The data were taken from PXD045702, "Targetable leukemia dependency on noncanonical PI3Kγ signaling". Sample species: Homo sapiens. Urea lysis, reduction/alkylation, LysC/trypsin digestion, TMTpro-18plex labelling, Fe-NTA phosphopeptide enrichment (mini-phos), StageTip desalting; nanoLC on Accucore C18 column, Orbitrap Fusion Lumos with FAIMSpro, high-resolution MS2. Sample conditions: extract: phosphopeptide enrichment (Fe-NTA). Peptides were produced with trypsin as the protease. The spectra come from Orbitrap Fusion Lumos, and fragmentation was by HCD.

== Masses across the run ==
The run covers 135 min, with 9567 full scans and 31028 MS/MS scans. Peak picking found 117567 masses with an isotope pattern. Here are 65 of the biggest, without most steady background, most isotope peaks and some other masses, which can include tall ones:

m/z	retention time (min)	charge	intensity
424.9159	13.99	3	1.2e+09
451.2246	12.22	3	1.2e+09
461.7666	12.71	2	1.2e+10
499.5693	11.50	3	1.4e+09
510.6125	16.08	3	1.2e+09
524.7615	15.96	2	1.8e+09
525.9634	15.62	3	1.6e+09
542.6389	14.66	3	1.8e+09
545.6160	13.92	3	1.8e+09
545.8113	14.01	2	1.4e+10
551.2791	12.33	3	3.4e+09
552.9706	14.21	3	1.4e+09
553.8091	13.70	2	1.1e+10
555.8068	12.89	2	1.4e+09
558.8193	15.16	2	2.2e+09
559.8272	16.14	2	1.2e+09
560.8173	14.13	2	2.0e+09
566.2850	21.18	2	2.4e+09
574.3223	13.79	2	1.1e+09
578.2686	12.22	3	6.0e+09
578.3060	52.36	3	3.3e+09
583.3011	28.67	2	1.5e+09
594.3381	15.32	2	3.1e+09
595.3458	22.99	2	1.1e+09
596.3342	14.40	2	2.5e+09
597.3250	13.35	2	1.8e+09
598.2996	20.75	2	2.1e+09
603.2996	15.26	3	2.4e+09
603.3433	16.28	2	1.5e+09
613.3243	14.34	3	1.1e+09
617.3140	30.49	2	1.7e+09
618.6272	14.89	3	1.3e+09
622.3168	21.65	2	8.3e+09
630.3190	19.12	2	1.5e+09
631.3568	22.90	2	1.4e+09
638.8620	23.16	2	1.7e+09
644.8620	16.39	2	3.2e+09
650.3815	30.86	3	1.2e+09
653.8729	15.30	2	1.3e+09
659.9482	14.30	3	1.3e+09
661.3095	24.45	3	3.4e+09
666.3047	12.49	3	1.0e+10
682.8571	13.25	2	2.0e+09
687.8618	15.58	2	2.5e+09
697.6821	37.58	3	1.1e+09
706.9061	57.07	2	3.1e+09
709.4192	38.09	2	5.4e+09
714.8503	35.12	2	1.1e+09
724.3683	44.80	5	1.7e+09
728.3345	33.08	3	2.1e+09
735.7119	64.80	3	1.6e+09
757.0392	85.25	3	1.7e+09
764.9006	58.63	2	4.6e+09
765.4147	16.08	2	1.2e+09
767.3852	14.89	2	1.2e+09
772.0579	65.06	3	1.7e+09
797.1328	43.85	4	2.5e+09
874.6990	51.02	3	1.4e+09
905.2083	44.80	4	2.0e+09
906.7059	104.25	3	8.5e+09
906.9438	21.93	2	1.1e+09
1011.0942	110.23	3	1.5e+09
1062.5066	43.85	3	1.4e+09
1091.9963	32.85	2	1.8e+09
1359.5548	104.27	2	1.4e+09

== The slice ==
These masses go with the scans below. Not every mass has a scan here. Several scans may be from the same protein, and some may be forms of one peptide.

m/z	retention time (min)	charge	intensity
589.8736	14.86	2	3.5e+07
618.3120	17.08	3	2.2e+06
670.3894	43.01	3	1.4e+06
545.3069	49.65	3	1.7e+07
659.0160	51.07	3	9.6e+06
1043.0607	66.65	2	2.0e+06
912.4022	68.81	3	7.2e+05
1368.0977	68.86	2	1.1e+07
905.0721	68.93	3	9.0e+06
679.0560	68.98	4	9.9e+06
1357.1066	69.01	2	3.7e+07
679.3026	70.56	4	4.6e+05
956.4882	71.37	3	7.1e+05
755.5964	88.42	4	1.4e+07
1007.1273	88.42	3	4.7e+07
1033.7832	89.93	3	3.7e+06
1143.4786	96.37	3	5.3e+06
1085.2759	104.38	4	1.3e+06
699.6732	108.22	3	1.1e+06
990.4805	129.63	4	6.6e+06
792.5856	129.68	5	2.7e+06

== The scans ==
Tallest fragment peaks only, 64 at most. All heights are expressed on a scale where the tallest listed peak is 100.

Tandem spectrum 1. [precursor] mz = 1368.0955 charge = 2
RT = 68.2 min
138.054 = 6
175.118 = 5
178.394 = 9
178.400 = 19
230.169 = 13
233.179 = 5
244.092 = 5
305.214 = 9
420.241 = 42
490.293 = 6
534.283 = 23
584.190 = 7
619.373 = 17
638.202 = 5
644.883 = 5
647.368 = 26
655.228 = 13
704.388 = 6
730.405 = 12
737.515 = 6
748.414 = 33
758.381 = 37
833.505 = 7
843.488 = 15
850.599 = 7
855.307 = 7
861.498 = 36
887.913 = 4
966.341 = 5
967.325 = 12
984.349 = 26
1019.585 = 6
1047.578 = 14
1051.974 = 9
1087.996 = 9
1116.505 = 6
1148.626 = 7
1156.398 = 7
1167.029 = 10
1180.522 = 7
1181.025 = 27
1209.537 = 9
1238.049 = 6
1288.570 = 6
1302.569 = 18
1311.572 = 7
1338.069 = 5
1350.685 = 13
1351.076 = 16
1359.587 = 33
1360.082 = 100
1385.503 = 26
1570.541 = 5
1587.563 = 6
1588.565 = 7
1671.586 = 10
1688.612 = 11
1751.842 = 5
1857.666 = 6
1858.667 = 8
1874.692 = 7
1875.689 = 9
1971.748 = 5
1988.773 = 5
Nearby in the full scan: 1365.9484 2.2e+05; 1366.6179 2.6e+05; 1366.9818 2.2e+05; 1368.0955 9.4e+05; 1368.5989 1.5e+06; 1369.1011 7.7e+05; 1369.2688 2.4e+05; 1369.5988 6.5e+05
What each peak is: 584.190: y6+, 655.228: y7+, 855.307: y9+, 984.349: y10+, 1156.398: y12+, 1385.503: y14+, 1587.563: y16+, 1688.612: y17+, 1874.692: y18+, 420.241: b1+, 534.283: b2+, 647.368: b3+, 748.414: b4+, 861.498: b5+, 1047.578: b6+, 1148.626: b7+, 1350.685: b9+, 1751.842: b13+, 244.092: y2-H2O+, 638.202: y7-NH3+, 966.341: y10-H2O+, 967.325: y10-NH3+, 1570.541: y16-NH3+, 1671.586: y17-NH3+, 1857.666: y18-NH3+, 730.405: b4-H2O+, 843.488: b5-H2O+, 619.373: a3+, 833.505: a5+, 1019.585: a6+, 1359.587: prec-NH3++, 305.214: whole tag, 1360.082: prec-NH3++ isotope, 1588.565: y16+ isotope, 1858.667: y18-NH3+ isotope, 1875.689: y18+ isotope
Call: (+304.21)-DNLTLWTSDTQGDEAEAGEGGEN plus a sodium ion in place of a proton (+21.982 Da), site not determined
Confidence: strong, 90%
Not ruled out: none found
Protein: 14-3-3 protein zeta/delta (YWHAZ, P63104)

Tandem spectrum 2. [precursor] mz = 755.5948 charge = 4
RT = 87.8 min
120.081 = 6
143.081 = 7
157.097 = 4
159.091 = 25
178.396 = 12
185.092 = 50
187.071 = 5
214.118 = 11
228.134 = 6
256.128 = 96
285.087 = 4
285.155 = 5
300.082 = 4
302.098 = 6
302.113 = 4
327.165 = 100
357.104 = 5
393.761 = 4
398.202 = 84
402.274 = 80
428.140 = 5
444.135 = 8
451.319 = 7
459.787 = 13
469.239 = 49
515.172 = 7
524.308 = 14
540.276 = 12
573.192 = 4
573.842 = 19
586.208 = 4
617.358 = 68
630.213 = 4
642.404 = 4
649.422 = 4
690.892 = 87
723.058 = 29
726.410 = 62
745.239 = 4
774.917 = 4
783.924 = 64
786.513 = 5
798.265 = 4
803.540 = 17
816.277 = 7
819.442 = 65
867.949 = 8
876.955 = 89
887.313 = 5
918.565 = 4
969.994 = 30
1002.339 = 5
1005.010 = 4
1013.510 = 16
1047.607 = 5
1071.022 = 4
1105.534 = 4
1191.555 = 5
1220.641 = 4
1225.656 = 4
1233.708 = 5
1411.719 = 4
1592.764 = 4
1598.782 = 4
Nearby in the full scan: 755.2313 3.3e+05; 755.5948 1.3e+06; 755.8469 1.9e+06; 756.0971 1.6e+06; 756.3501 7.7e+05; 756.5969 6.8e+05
What each peak is: 451.319: y1+, 803.540: y4+, 402.274: y4++, 918.565: y5+, 459.787: y5++, 1047.607: y6+, 524.308: y6++, 573.842: y7++, 1233.708: y8+, 617.358: y8++, 690.892: y9++, 726.410: y10++, 783.924: y11++, 819.442: y12++, 876.955: y13++, 969.994: y14++, 1013.510: y15++, 1071.022: y16++, 185.092: b2+, 256.128: b3+, 327.165: b4+, 398.202: b5+, 469.239: b6+, 540.276: b7+, 786.513: y4-NH3+, 393.761: y4-NH3++, 774.917: y11-H2O++, 867.949: y13-H2O++, 1105.534: y17-H3PO4++, 1191.555: y19-H3PO4++, 157.097: a2+, 228.134: a3+, 143.081: internal AA, 187.071: internal DA, 214.118: internal AAA, 285.155: internal AAAA, 302.098: internal DAD, 302.113: internal WD, 120.081: imm F, 159.091: imm W
Call: (+42.01)-AAAAAAAGDS(+79.97)DSWDADAFSVEDPVRK(+304.21)
Confidence: very strong, 98%
Not ruled out: none found
Protein: Eukaryotic translation initiation factor 3 subunit J (EIF3J, O75822)

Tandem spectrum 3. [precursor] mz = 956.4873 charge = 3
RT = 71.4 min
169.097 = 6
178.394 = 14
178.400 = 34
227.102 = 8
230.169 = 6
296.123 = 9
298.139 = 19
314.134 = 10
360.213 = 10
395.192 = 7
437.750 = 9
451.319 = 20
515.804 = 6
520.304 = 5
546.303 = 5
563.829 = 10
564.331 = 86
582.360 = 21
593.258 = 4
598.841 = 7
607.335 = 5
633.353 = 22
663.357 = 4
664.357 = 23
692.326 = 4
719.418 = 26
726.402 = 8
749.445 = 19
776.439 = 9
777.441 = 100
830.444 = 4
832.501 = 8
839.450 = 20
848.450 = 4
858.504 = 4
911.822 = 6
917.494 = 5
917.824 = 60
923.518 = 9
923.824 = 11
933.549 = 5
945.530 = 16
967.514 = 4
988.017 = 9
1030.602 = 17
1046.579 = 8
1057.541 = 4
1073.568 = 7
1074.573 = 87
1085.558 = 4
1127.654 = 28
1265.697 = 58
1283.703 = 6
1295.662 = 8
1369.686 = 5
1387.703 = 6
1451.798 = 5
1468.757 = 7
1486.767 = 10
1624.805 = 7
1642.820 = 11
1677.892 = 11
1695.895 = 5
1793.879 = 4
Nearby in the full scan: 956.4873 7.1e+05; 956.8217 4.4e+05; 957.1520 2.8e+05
What each peak is: 451.319: y1+, 582.360: y2+, 719.418: y3+, 360.213: y3++, 832.501: y4+, 933.549: y5+, 1030.602: y6+, 515.804: y6++, 1127.654: y7+, 564.331: y7++, 1793.879: y13+, 520.304: b2+, 607.335: b3+, 664.357: b4+, 777.441: b5+, 945.530: b7+, 1074.573: b8+, 1387.703: b11+, 1486.767: b12+, 598.841: y8-H3PO4++, 1283.703: y9-H3PO4+, 1695.895: y13-H3PO4+, 848.450: y13-H3PO4++, 1057.541: b8-NH3+, 1369.686: b11-H2O+, 1468.757: b12-H2O+, 1642.820: b14-H3PO4+, 749.445: a5+, 1046.579: a8+, 923.824: prec-H3PO4+++, 169.097: internal PA, 227.102: internal EP, 296.123: internal PES-H2O, 298.139: internal PAE, 314.134: internal PES, 395.192: internal PAEP, 546.303: internal PPTLH
Call: (+304.21)-NTSGLPAEPESVSS(+79.97)PPTLHMK(+304.21)
Confidence: very strong, 98%
Not ruled out: none found
Protein: MAX gene-associated protein (MGA, Q8IWI9)

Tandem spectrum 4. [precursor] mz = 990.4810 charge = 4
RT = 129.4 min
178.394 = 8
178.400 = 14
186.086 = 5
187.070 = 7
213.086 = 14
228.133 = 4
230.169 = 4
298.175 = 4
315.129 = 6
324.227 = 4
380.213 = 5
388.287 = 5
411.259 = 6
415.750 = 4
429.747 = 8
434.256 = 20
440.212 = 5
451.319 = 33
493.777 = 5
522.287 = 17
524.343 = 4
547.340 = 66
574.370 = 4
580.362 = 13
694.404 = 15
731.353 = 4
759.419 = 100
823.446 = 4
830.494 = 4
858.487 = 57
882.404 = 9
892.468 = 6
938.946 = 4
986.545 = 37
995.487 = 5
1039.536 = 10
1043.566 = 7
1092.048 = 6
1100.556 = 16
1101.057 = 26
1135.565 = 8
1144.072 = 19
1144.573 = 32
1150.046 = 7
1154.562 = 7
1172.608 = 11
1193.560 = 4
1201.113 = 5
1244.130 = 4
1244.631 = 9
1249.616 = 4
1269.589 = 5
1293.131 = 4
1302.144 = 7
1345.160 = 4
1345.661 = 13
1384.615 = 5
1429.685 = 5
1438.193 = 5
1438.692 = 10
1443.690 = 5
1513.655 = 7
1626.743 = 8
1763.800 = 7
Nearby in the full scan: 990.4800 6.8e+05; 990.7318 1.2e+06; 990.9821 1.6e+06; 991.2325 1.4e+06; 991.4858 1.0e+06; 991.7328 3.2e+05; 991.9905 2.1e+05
What each peak is: 451.319: y1+, 580.362: y2+, 694.404: y3+, 823.446: y4+, 434.256: b1+, 547.340: b2+, 759.419: b4+, 858.487: b5+, 986.545: b6+, 1043.566: b7+, 1172.608: b8+, 892.468: y5-H3PO4+, 1039.536: y6-H3PO4+, 1154.562: y7-H3PO4+, 1269.589: y8-H3PO4+, 1384.615: y9-H3PO4+, 1513.655: y10-H3PO4+, 1626.743: y11-H3PO4+, 1763.800: y12-H3PO4+, 882.404: y12-H3PO4++, 938.946: y13-H3PO4++, 995.487: y14-H3PO4++, 1100.556: y16-H3PO4++, 1144.072: y17-H3PO4++, 1244.130: y19-H3PO4++, 1438.193: y23-H3PO4++, 1443.690: b11-H2O+, 1345.661: b22-NH3++, 830.494: a5+, 186.086: internal QG, 187.070: internal GE, 213.086: internal PD, 228.133: internal VQ, 298.175: internal ISP, 315.129: internal QGE, 324.227: internal PLL, 411.259: internal ISPL, 440.212: internal PDVQ, 574.370: internal PLLLH, 1101.057: y16-H3PO4++ isotope, 1144.573: y17-H3PO4++ isotope, 1244.631: y19-H3PO4++ isotope, 1438.692: y23-H3PO4++ isotope
Call: (+304.21)-ELPDVQGESDSISPLLLHLEDDDFS(+79.97)ENEK(+304.21)
Confidence: very strong, 99%
Not ruled out: none found
Protein: MAX gene-associated protein (MGA, Q8IWI9)

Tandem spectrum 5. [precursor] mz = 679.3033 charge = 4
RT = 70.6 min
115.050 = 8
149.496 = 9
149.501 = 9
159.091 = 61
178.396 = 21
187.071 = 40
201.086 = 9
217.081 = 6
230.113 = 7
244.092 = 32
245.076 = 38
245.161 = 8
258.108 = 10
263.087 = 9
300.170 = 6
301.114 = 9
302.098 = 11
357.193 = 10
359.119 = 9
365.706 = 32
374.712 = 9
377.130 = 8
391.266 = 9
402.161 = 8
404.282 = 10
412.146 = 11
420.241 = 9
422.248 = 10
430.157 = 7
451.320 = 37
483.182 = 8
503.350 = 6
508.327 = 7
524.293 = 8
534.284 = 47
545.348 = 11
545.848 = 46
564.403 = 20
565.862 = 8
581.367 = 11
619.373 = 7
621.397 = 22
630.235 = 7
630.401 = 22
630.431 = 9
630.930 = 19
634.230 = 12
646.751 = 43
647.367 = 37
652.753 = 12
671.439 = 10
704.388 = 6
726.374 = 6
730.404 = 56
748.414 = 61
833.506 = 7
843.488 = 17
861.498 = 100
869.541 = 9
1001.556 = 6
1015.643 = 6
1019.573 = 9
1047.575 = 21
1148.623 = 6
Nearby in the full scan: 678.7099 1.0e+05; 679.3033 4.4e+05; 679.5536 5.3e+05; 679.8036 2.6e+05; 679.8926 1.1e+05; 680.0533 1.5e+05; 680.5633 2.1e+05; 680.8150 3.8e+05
Against scan 1, the neutral mass is about 20.99 Da lighter. Shared peaks include that scan's b1+, b2+, b3+, b4+, b5+, b6+ and b7+. Moved by the same mass: scan 1's y7+ to 634.230.
What each peak is: 263.087: y2+, 377.130: y4+, 634.230: y7+, 420.241: b1+, 534.284: b2+, 647.367: b3+, 748.414: b4+, 861.498: b5+, 1047.575: b6+, 1148.623: b7+, 245.076: y2-H2O+, 302.098: y3-H2O+, 359.119: y4-H2O+, 730.404: b4-H2O+, 843.488: b5-H2O+, 619.373: a3+, 833.506: a5+, 115.050: internal GG, 187.071: internal GE, 201.086: internal EA, 217.081: internal DT, 230.113: internal TQ, 244.092: internal GEG, 258.108: internal EAG, 300.170: internal LW, 301.114: internal QGD, 402.161: internal DTQG, 430.157: internal QGDE, 159.091: imm W
Call: (+304.21)-DNLTLWTSDTQGDEAEAGEGGEN(+0.98)
Confidence: moderate, 80%
Not ruled out: none found
Protein: 14-3-3 protein zeta/delta (YWHAZ, P63104), if the peptide is right

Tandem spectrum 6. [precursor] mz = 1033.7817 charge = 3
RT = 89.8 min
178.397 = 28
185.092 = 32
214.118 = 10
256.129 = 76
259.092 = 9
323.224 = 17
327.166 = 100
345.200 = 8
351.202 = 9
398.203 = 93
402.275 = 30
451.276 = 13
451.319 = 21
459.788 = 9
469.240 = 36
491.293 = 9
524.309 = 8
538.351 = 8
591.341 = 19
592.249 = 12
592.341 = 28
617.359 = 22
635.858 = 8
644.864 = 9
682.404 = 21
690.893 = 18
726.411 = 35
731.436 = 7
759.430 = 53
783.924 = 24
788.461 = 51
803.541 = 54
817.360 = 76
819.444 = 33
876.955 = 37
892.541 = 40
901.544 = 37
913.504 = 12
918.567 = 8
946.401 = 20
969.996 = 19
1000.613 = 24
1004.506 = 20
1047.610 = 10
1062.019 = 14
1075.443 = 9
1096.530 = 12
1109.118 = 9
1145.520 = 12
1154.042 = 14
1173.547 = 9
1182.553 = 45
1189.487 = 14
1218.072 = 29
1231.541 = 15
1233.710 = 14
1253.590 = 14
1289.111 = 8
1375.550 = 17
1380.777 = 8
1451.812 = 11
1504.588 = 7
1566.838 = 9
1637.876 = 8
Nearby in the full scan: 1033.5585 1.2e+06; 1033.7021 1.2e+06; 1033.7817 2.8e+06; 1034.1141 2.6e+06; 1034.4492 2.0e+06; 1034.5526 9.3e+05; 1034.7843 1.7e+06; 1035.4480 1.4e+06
Against scan 2, the neutral mass is about 79.97 Da heavier. Shared peaks include that scan's y8+, y8++, y9++, y10++, y11++, y12++, y13++ and y14++.
What each peak is: 451.319: y1+, 803.541: y4+, 402.275: y4++, 918.567: y5+, 459.788: y5++, 1047.610: y6+, 524.309: y6++, 1233.710: y8+, 617.359: y8++, 1380.777: y9+, 690.893: y9++, 1451.812: y10+, 726.411: y10++, 1566.838: y11+, 783.924: y11++, 1637.876: y12+, 819.444: y12++, 876.955: y13++, 969.996: y14++, 185.092: b2+, 256.129: b3+, 327.166: b4+, 398.203: b5+, 469.240: b6+, 901.544: y5-NH3+, 451.276: y5-NH3++, 1004.506: y15-H3PO4++, 1062.019: y16-H3PO4++, 1145.520: y17-H3PO4++, 1231.541: y19-H3PO4++, 214.118: internal AAA
Call: (+42.01)-AAAAAAAGDS(+79.97)DS(+79.97)WDADAFSVEDPVRK(+304.21)
Confidence: very strong, 99%
Not ruled out: none found
Protein: Eukaryotic translation initiation factor 3 subunit J (EIF3J, O75822)

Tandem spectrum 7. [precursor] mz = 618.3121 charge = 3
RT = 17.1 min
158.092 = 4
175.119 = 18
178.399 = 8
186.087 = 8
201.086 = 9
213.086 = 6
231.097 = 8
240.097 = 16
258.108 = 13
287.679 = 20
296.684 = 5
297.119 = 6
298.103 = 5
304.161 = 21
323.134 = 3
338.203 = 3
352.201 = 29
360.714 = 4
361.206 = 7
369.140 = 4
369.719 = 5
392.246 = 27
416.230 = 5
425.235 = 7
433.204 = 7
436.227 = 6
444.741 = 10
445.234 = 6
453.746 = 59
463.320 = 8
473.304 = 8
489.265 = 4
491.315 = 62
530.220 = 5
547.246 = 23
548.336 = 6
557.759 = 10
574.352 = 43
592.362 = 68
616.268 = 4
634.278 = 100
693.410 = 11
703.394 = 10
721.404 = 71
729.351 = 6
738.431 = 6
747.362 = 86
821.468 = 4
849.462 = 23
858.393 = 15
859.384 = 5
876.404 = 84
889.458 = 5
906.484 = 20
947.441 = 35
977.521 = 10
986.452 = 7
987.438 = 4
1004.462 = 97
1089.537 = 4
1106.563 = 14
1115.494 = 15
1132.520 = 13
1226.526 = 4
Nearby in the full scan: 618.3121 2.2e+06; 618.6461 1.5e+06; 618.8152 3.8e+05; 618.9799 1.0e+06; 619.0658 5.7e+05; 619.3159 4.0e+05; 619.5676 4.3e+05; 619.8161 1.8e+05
What each peak is: 175.119: y1+, 304.161: y2+, 433.204: y3+, 547.246: y4+, 634.278: y5+, 747.362: y6+, 876.404: y7+, 947.441: y8+, 1004.462: y9+, 1132.520: y10+, 392.246: b1+, 491.315: b2+, 592.362: b3+, 721.404: b4+, 849.462: b5+, 906.484: b6+, 977.521: b7+, 1106.563: b8+, 158.092: y1-NH3+, 530.220: y4-NH3+, 616.268: y5-H2O+, 729.351: y6-H2O+, 858.393: y7-H2O+, 859.384: y7-NH3+, 986.452: y9-H2O+, 987.438: y9-NH3+, 1115.494: y10-NH3+, 557.759: y10-H2O++, 473.304: b2-H2O+, 574.352: b3-H2O+, 703.394: b4-H2O+, 889.458: b6-NH3+, 1089.537: b8-NH3+, 463.320: a2+, 693.410: a4+, 821.468: a5+, 186.087: internal QG, 201.086: internal AE, 213.086: internal TE-H2O, 231.097: internal TE, 240.097: internal EQ-H2O, 258.108: internal EQ
Call: (+304.21)-SVTEQGAELSNEER
Confidence: very strong, 99%
Not ruled out: none found
Protein: 14-3-3 protein zeta/delta (YWHAZ, P63104)

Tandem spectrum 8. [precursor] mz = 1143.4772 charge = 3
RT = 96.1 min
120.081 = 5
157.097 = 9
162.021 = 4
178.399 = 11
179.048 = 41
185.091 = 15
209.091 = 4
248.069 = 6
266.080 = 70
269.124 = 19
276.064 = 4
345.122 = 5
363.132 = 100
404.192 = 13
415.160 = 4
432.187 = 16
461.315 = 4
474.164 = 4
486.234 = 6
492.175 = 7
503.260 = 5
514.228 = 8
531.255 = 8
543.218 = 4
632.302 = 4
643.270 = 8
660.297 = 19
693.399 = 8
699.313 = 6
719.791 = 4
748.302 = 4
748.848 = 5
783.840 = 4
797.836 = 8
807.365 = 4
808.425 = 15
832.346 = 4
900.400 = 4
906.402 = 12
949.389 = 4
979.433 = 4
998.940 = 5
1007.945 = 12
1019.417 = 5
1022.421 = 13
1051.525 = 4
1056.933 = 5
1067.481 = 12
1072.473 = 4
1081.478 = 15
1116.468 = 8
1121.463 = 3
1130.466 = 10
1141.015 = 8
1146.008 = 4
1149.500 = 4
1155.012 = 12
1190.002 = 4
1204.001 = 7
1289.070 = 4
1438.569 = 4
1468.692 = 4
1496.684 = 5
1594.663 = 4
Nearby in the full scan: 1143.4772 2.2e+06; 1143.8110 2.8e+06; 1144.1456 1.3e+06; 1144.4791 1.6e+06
What each peak is: 179.048: y1+, 266.080: y2+, 363.132: y3+, 492.175: y4+, 1022.421: y9+, 461.315: b1+, 906.402: b4+, 1149.500: b6+, 1438.569: b8+, 719.791: b8++, 748.302: b9++, 1594.663: b10+, 797.836: b10++, 949.389: b13++, 1056.933: b16++, 1130.466: b17++, 1204.001: b18++, 248.069: y2-H2O+, 345.122: y3-H2O+, 474.164: y4-H2O+, 693.399: b3-H3PO4+, 808.425: b4-H3PO4+, 1051.525: b6-H3PO4+, 699.313: b9-H3PO4++, 1496.684: b10-H3PO4+, 748.848: b10-H3PO4++, 832.346: b11-H2O++, 900.400: b13-H3PO4++, 979.433: b15-H3PO4++, 1019.417: b15-H2O++, 1007.945: b16-H3PO4++, 1081.478: b17-H3PO4++, 1121.463: b17-H2O++, 1155.012: b18-H3PO4++, 1289.070: b21-H3PO4++, 157.097: internal GV, 185.091: internal PS, 269.124: internal PGN, 432.187: internal PGNY, 531.255: internal PGNYV, 660.297: internal PGNYVE, 120.081: imm F
Call: (+304.21)-RYS(+79.97)DGWC(+57.02)EGVSSEGTGFFPGNYVEPSC(+57.02)
Confidence: very strong, 99%
Not ruled out: none found
Protein: ABI gene family member 3 (ABI3, Q9P2A4)

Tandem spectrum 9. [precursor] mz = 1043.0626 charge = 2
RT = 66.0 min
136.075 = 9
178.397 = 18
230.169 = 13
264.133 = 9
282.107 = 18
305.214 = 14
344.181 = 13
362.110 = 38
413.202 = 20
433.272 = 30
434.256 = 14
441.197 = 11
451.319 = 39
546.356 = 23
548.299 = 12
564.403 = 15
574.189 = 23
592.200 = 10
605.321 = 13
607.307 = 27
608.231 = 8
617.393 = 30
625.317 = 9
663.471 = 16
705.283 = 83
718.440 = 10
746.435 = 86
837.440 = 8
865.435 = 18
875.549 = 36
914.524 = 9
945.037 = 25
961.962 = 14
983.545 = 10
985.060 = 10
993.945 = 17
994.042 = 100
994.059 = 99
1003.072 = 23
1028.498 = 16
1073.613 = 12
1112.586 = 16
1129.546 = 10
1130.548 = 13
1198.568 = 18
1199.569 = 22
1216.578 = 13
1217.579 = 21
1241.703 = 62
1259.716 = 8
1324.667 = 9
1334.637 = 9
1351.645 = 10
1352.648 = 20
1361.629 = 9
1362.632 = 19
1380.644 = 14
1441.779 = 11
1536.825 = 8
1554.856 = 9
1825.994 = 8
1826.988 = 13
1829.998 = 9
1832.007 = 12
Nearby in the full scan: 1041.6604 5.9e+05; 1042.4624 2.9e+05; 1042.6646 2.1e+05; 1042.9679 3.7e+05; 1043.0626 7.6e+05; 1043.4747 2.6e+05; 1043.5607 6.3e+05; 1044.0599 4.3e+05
What each peak is: 451.319: y1+, 564.403: y2+, 663.471: y3+, 875.549: y5+, 433.272: b1+, 546.356: b2+, 617.393: b3+, 746.435: b4+, 914.524: b6+, 1073.613: y7-H3PO4+, 1241.703: y9-H3PO4+, 1441.779: y11-H3PO4+, 1554.856: y12-H3PO4+, 983.545: b7-H3PO4+, 1112.586: b8-H3PO4+, 1324.667: b10-H3PO4+, 1536.825: b12-H3PO4+, 718.440: a4+, 441.197: internal EPDV, 305.214: whole tag
Call: (+304.21)-QLAEPAS(+79.97)EPDVLK(+304.21)
Confidence: very strong, 99%
Not ruled out: none found
Protein: MAX gene-associated protein (MGA, Q8IWI9)

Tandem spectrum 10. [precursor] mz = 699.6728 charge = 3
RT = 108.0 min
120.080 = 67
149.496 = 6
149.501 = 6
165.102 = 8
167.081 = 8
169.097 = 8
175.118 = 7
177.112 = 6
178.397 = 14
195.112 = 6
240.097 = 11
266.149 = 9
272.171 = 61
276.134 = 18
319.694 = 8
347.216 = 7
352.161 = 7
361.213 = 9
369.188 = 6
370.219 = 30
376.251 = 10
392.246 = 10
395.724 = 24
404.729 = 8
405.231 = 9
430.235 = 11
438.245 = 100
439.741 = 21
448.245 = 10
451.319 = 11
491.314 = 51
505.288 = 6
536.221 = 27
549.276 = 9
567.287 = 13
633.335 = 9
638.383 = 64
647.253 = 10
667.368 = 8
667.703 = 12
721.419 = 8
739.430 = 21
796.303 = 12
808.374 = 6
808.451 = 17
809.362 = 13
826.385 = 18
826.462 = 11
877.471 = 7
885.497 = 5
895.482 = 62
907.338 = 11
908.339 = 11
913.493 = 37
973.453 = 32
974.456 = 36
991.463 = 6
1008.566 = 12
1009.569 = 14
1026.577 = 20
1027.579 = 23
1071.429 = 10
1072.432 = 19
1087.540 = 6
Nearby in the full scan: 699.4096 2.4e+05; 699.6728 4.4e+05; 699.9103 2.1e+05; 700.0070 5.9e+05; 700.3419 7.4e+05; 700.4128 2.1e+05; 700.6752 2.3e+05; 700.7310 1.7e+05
What each peak is: 175.118: y1+, 272.171: y2+, 536.221: y4+, 796.303: y6+, 1071.429: y8+, 392.246: b1+, 491.314: b2+, 638.383: b3+, 739.430: b4+, 826.462: b5+, 913.493: b6+, 1026.577: b7+, 438.245: y4-H3PO4+, 567.287: y5-H3PO4+, 647.253: y5-H2O+, 826.385: y7-H3PO4+, 907.338: y7-NH3+, 973.453: y8-H3PO4+, 721.419: b4-H2O+, 808.451: b5-H2O+, 895.482: b6-H2O+, 1008.566: b7-H2O+, 885.497: a6+, 276.134: internal FQ, 120.080: imm F, 908.339: y7-NH3+ isotope, 974.456: y8-H3PO4+ isotope, 1009.569: b7-H2O+ isotope, 1027.579: b7+ isotope
Call: (+304.21)-SVFTSSLFQMEPS(+79.97)PR
Confidence: very strong, 99%
Not ruled out: none found
Protein: Rho GTPase-activating protein 31 (ARHGAP31, Q2M1Z3)

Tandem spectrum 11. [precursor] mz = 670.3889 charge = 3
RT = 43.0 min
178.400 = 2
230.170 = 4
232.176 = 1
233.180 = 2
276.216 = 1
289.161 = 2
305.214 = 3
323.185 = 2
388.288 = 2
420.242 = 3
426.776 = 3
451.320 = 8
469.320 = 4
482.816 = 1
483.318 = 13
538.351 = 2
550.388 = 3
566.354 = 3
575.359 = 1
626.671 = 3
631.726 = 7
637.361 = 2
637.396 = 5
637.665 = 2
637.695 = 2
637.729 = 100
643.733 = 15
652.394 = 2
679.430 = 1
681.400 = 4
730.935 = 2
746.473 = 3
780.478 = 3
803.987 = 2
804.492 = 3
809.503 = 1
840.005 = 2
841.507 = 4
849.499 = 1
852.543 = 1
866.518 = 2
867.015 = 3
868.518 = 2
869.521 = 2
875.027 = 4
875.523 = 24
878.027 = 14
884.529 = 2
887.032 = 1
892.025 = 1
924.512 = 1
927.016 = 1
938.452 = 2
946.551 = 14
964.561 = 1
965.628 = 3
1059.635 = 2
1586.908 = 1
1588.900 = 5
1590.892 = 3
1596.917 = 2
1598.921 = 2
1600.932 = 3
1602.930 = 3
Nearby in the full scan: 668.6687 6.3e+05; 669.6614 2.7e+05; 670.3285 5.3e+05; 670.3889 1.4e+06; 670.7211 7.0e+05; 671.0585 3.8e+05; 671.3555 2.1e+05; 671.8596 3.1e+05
What each peak is: 451.320: y1+, 550.388: y2+, 679.430: y3+, 780.478: y4+, 420.242: b1+, 852.543: b2+, 426.776: b2++, 965.628: b3+, 483.318: b3++, 849.499: y5-H3PO4+, 946.551: y6-H3PO4+, 1059.635: y7-H3PO4+, 746.473: y8-H3PO4++, 566.354: b5-H3PO4++, 681.400: b7-H3PO4++, 730.935: b8-H3PO4++, 637.729: prec-H3PO4+++, 305.214: whole tag
Call: (+304.21)-DK(+304.21)LPS(+79.97)TEVK(+304.21)
Confidence: very strong, 98%
Not ruled out: none found
Protein: Isoform 4 of Nuclear factor NF-kappa-B p100 subunit (NFKB2, Q00653-4)

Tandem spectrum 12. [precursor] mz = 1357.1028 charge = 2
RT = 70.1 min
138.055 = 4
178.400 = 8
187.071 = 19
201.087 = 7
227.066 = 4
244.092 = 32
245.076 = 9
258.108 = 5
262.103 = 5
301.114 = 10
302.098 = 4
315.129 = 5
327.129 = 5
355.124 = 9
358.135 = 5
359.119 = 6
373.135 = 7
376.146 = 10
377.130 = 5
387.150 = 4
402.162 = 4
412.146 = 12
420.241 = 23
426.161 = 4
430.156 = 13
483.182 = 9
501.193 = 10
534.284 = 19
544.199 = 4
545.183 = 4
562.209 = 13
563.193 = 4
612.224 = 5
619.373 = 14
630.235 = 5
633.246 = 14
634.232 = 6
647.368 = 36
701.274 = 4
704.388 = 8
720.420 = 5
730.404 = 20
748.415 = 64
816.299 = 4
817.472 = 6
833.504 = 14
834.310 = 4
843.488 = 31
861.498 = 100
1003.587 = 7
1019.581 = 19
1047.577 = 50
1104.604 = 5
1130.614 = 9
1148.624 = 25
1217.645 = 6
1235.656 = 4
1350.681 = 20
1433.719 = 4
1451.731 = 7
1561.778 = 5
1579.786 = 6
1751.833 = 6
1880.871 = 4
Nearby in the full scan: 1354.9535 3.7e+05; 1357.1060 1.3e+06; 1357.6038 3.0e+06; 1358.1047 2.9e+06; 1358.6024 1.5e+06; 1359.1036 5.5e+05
Compared with scan 1, the neutral mass is about 21.99 Da lighter. Recurring here: that scan's b2+, b3+, b4+, b5+, b6+, b7+, b9+ and b13+. Moved by the same mass: scan 1's y6+ to 562.209, y7+ to 633.246.
What each peak is: 262.103: y2+, 376.146: y4+, 562.209: y6+, 633.246: y7+, 420.241: b1+, 534.284: b2+, 647.368: b3+, 748.415: b4+, 861.498: b5+, 1047.577: b6+, 1148.624: b7+, 1235.656: b8+, 1350.681: b9+, 1451.731: b10+, 1579.786: b11+, 1751.833: b13+, 1880.871: b14+, 244.092: y2-H2O+, 245.076: y2-NH3+, 301.114: y3-H2O+, 302.098: y3-NH3+, 358.135: y4-H2O+, 359.119: y4-NH3+, 544.199: y6-H2O+, 545.183: y6-NH3+, 816.299: y9-NH3+, 730.404: b4-H2O+, 843.488: b5-H2O+, 1130.614: b7-H2O+, 1217.645: b8-H2O+, 1433.719: b10-H2O+, 1561.778: b11-H2O+, 619.373: a3+, 720.420: a4+, 833.504: a5+, 1019.581: a6+, 187.071: internal GE, 201.087: internal EA, 258.108: internal EAG, 315.129: internal AGEG, 373.135: internal GDEA, 387.150: internal EAGE, 402.162: internal DTQG, 430.156: internal QGDE
Call: (+304.21)-DNLTLWTSDTQGDEAEAGEGGEN
Confidence: very strong, 99%
Not ruled out: none found
Protein: 14-3-3 protein zeta/delta (YWHAZ, P63104)

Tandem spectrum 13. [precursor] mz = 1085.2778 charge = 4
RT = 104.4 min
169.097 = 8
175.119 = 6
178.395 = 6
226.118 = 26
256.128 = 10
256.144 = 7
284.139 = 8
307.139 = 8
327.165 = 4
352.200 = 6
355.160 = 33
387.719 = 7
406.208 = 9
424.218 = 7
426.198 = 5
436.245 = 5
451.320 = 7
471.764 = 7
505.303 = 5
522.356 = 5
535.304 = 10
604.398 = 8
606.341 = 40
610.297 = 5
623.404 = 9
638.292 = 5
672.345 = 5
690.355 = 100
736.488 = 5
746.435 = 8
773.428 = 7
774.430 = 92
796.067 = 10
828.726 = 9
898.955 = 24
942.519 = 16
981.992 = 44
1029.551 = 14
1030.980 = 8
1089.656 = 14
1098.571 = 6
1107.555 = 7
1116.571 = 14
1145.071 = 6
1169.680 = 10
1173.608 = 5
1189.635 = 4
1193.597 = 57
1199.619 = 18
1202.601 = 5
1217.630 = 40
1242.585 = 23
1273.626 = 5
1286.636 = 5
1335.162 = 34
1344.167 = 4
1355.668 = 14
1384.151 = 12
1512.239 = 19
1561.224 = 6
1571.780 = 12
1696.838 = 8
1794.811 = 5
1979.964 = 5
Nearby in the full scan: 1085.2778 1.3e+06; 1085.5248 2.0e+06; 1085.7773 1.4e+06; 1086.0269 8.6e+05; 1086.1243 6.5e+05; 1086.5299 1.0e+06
What each peak is: 175.119: y1+, 690.355: y6+, 1355.668: y12+, 898.955: y16++, 1030.980: y18++, 1242.585: y23++, 828.726: y23+++, 1384.151: y25++, 1561.224: y28++, 535.304: b2+, 606.341: b3+, 774.430: b5+, 942.519: b7+, 1029.551: b8+, 1217.630: b10+, 1571.780: b13+, 672.345: y6-H2O+, 981.992: y18-H3PO4++, 1145.071: y22-H3PO4++, 1193.597: y23-H3PO4++, 1286.636: y24-H3PO4++, 1335.162: y25-H3PO4++, 1512.239: y28-H3PO4++, 1098.571: b9-H2O+, 1199.619: b10-H2O+, 746.435: a5+, 1189.635: a10+, 169.097: internal AP, 226.118: internal PQ, 256.128: internal PAS, 256.144: internal PW-CO, 284.139: internal PW, 327.165: internal TPQ, 355.160: internal PQE, 424.218: internal PAPAS, 638.292: internal PQEPW
Call: (+304.21)-TEAPAPASSTPQEPWPGPTAPS(+79.97)PTSRPPWAVDPAFAER
Confidence: strong, 90%
Not ruled out: none found
Protein: PDZ and LIM domain protein 7 (PDLIM7, Q9NR12)

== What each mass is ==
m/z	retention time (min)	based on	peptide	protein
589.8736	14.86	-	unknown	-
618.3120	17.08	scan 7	(+304.21)-SVTEQGAELSNEER	YWHAZ
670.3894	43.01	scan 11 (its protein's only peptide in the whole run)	(+304.21)-DK(+304.21)LPS(+79.97)TEVK(+304.21)	NFKB2 (rests on one peptide)
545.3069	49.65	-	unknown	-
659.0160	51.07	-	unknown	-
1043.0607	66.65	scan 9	(+304.21)-QLAEPAS(+79.97)EPDVLK(+304.21)	MGA
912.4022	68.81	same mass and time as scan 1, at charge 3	(+304.21)-DNLTLWTSDTQGDEAEAGEGGEN + a sodium ion in place of a proton (+21.982 Da) (site open)	YWHAZ
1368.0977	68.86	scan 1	(+304.21)-DNLTLWTSDTQGDEAEAGEGGEN with a sodium ion in place of a proton (+21.982 Da); the site is not settled	YWHAZ
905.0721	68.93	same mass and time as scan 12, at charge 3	(+304.21)-DNLTLWTSDTQGDEAEAGEGGEN	YWHAZ
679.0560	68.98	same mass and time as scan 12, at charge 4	(+304.21)-DNLTLWTSDTQGDEAEAGEGGEN	YWHAZ
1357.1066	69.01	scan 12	(+304.21)-DNLTLWTSDTQGDEAEAGEGGEN	YWHAZ
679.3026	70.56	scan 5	(+304.21)-DNLTLWTSDTQGDEAEAGEGGEN(+0.98) (uncertain)	YWHAZ, if the peptide is right
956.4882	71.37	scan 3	(+304.21)-NTSGLPAEPESVSS(+79.97)PPTLHMK(+304.21)	MGA
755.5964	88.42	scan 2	(+42.01)-AAAAAAAGDS(+79.97)DSWDADAFSVEDPVRK(+304.21)	EIF3J
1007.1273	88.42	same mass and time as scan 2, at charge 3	(+42.01)-AAAAAAAGDS(+79.97)DSWDADAFSVEDPVRK(+304.21)	EIF3J
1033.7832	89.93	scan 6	(+42.01)-AAAAAAAGDS(+79.97)DS(+79.97)WDADAFSVEDPVRK(+304.21)	EIF3J
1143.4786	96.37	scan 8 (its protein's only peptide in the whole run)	(+304.21)-RYS(+79.97)DGWC(+57.02)EGVSSEGTGFFPGNYVEPSC(+57.02)	ABI3 (rests on one peptide)
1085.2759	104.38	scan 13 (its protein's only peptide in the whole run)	(+304.21)-TEAPAPASSTPQEPWPGPTAPS(+79.97)PTSRPPWAVDPAFAER	PDLIM7 (rests on one peptide)
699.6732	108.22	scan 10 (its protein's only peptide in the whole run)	(+304.21)-SVFTSSLFQMEPS(+79.97)PR	ARHGAP31 (rests on one peptide)
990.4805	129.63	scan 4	(+304.21)-ELPDVQGESDSISPLLLHLEDDDFS(+79.97)ENEK(+304.21)	MGA
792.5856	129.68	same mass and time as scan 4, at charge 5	(+304.21)-ELPDVQGESDSISPLLLHLEDDDFS(+79.97)ENEK(+304.21)	MGA

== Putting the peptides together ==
- Scans 1, 7 and 12: 2 peptides of 14-3-3 protein zeta/delta (YWHAZ, P63104). These scans cover residues 28-41 and 223-245 of its 245 residues. Scan 5 may belong here too.
- Scans 3, 4 and 9: 3 peptides of MAX gene-associated protein (MGA, Q8IWI9). These scans cover residues 2886-2927 and 2950-2970 of its 3065 residues.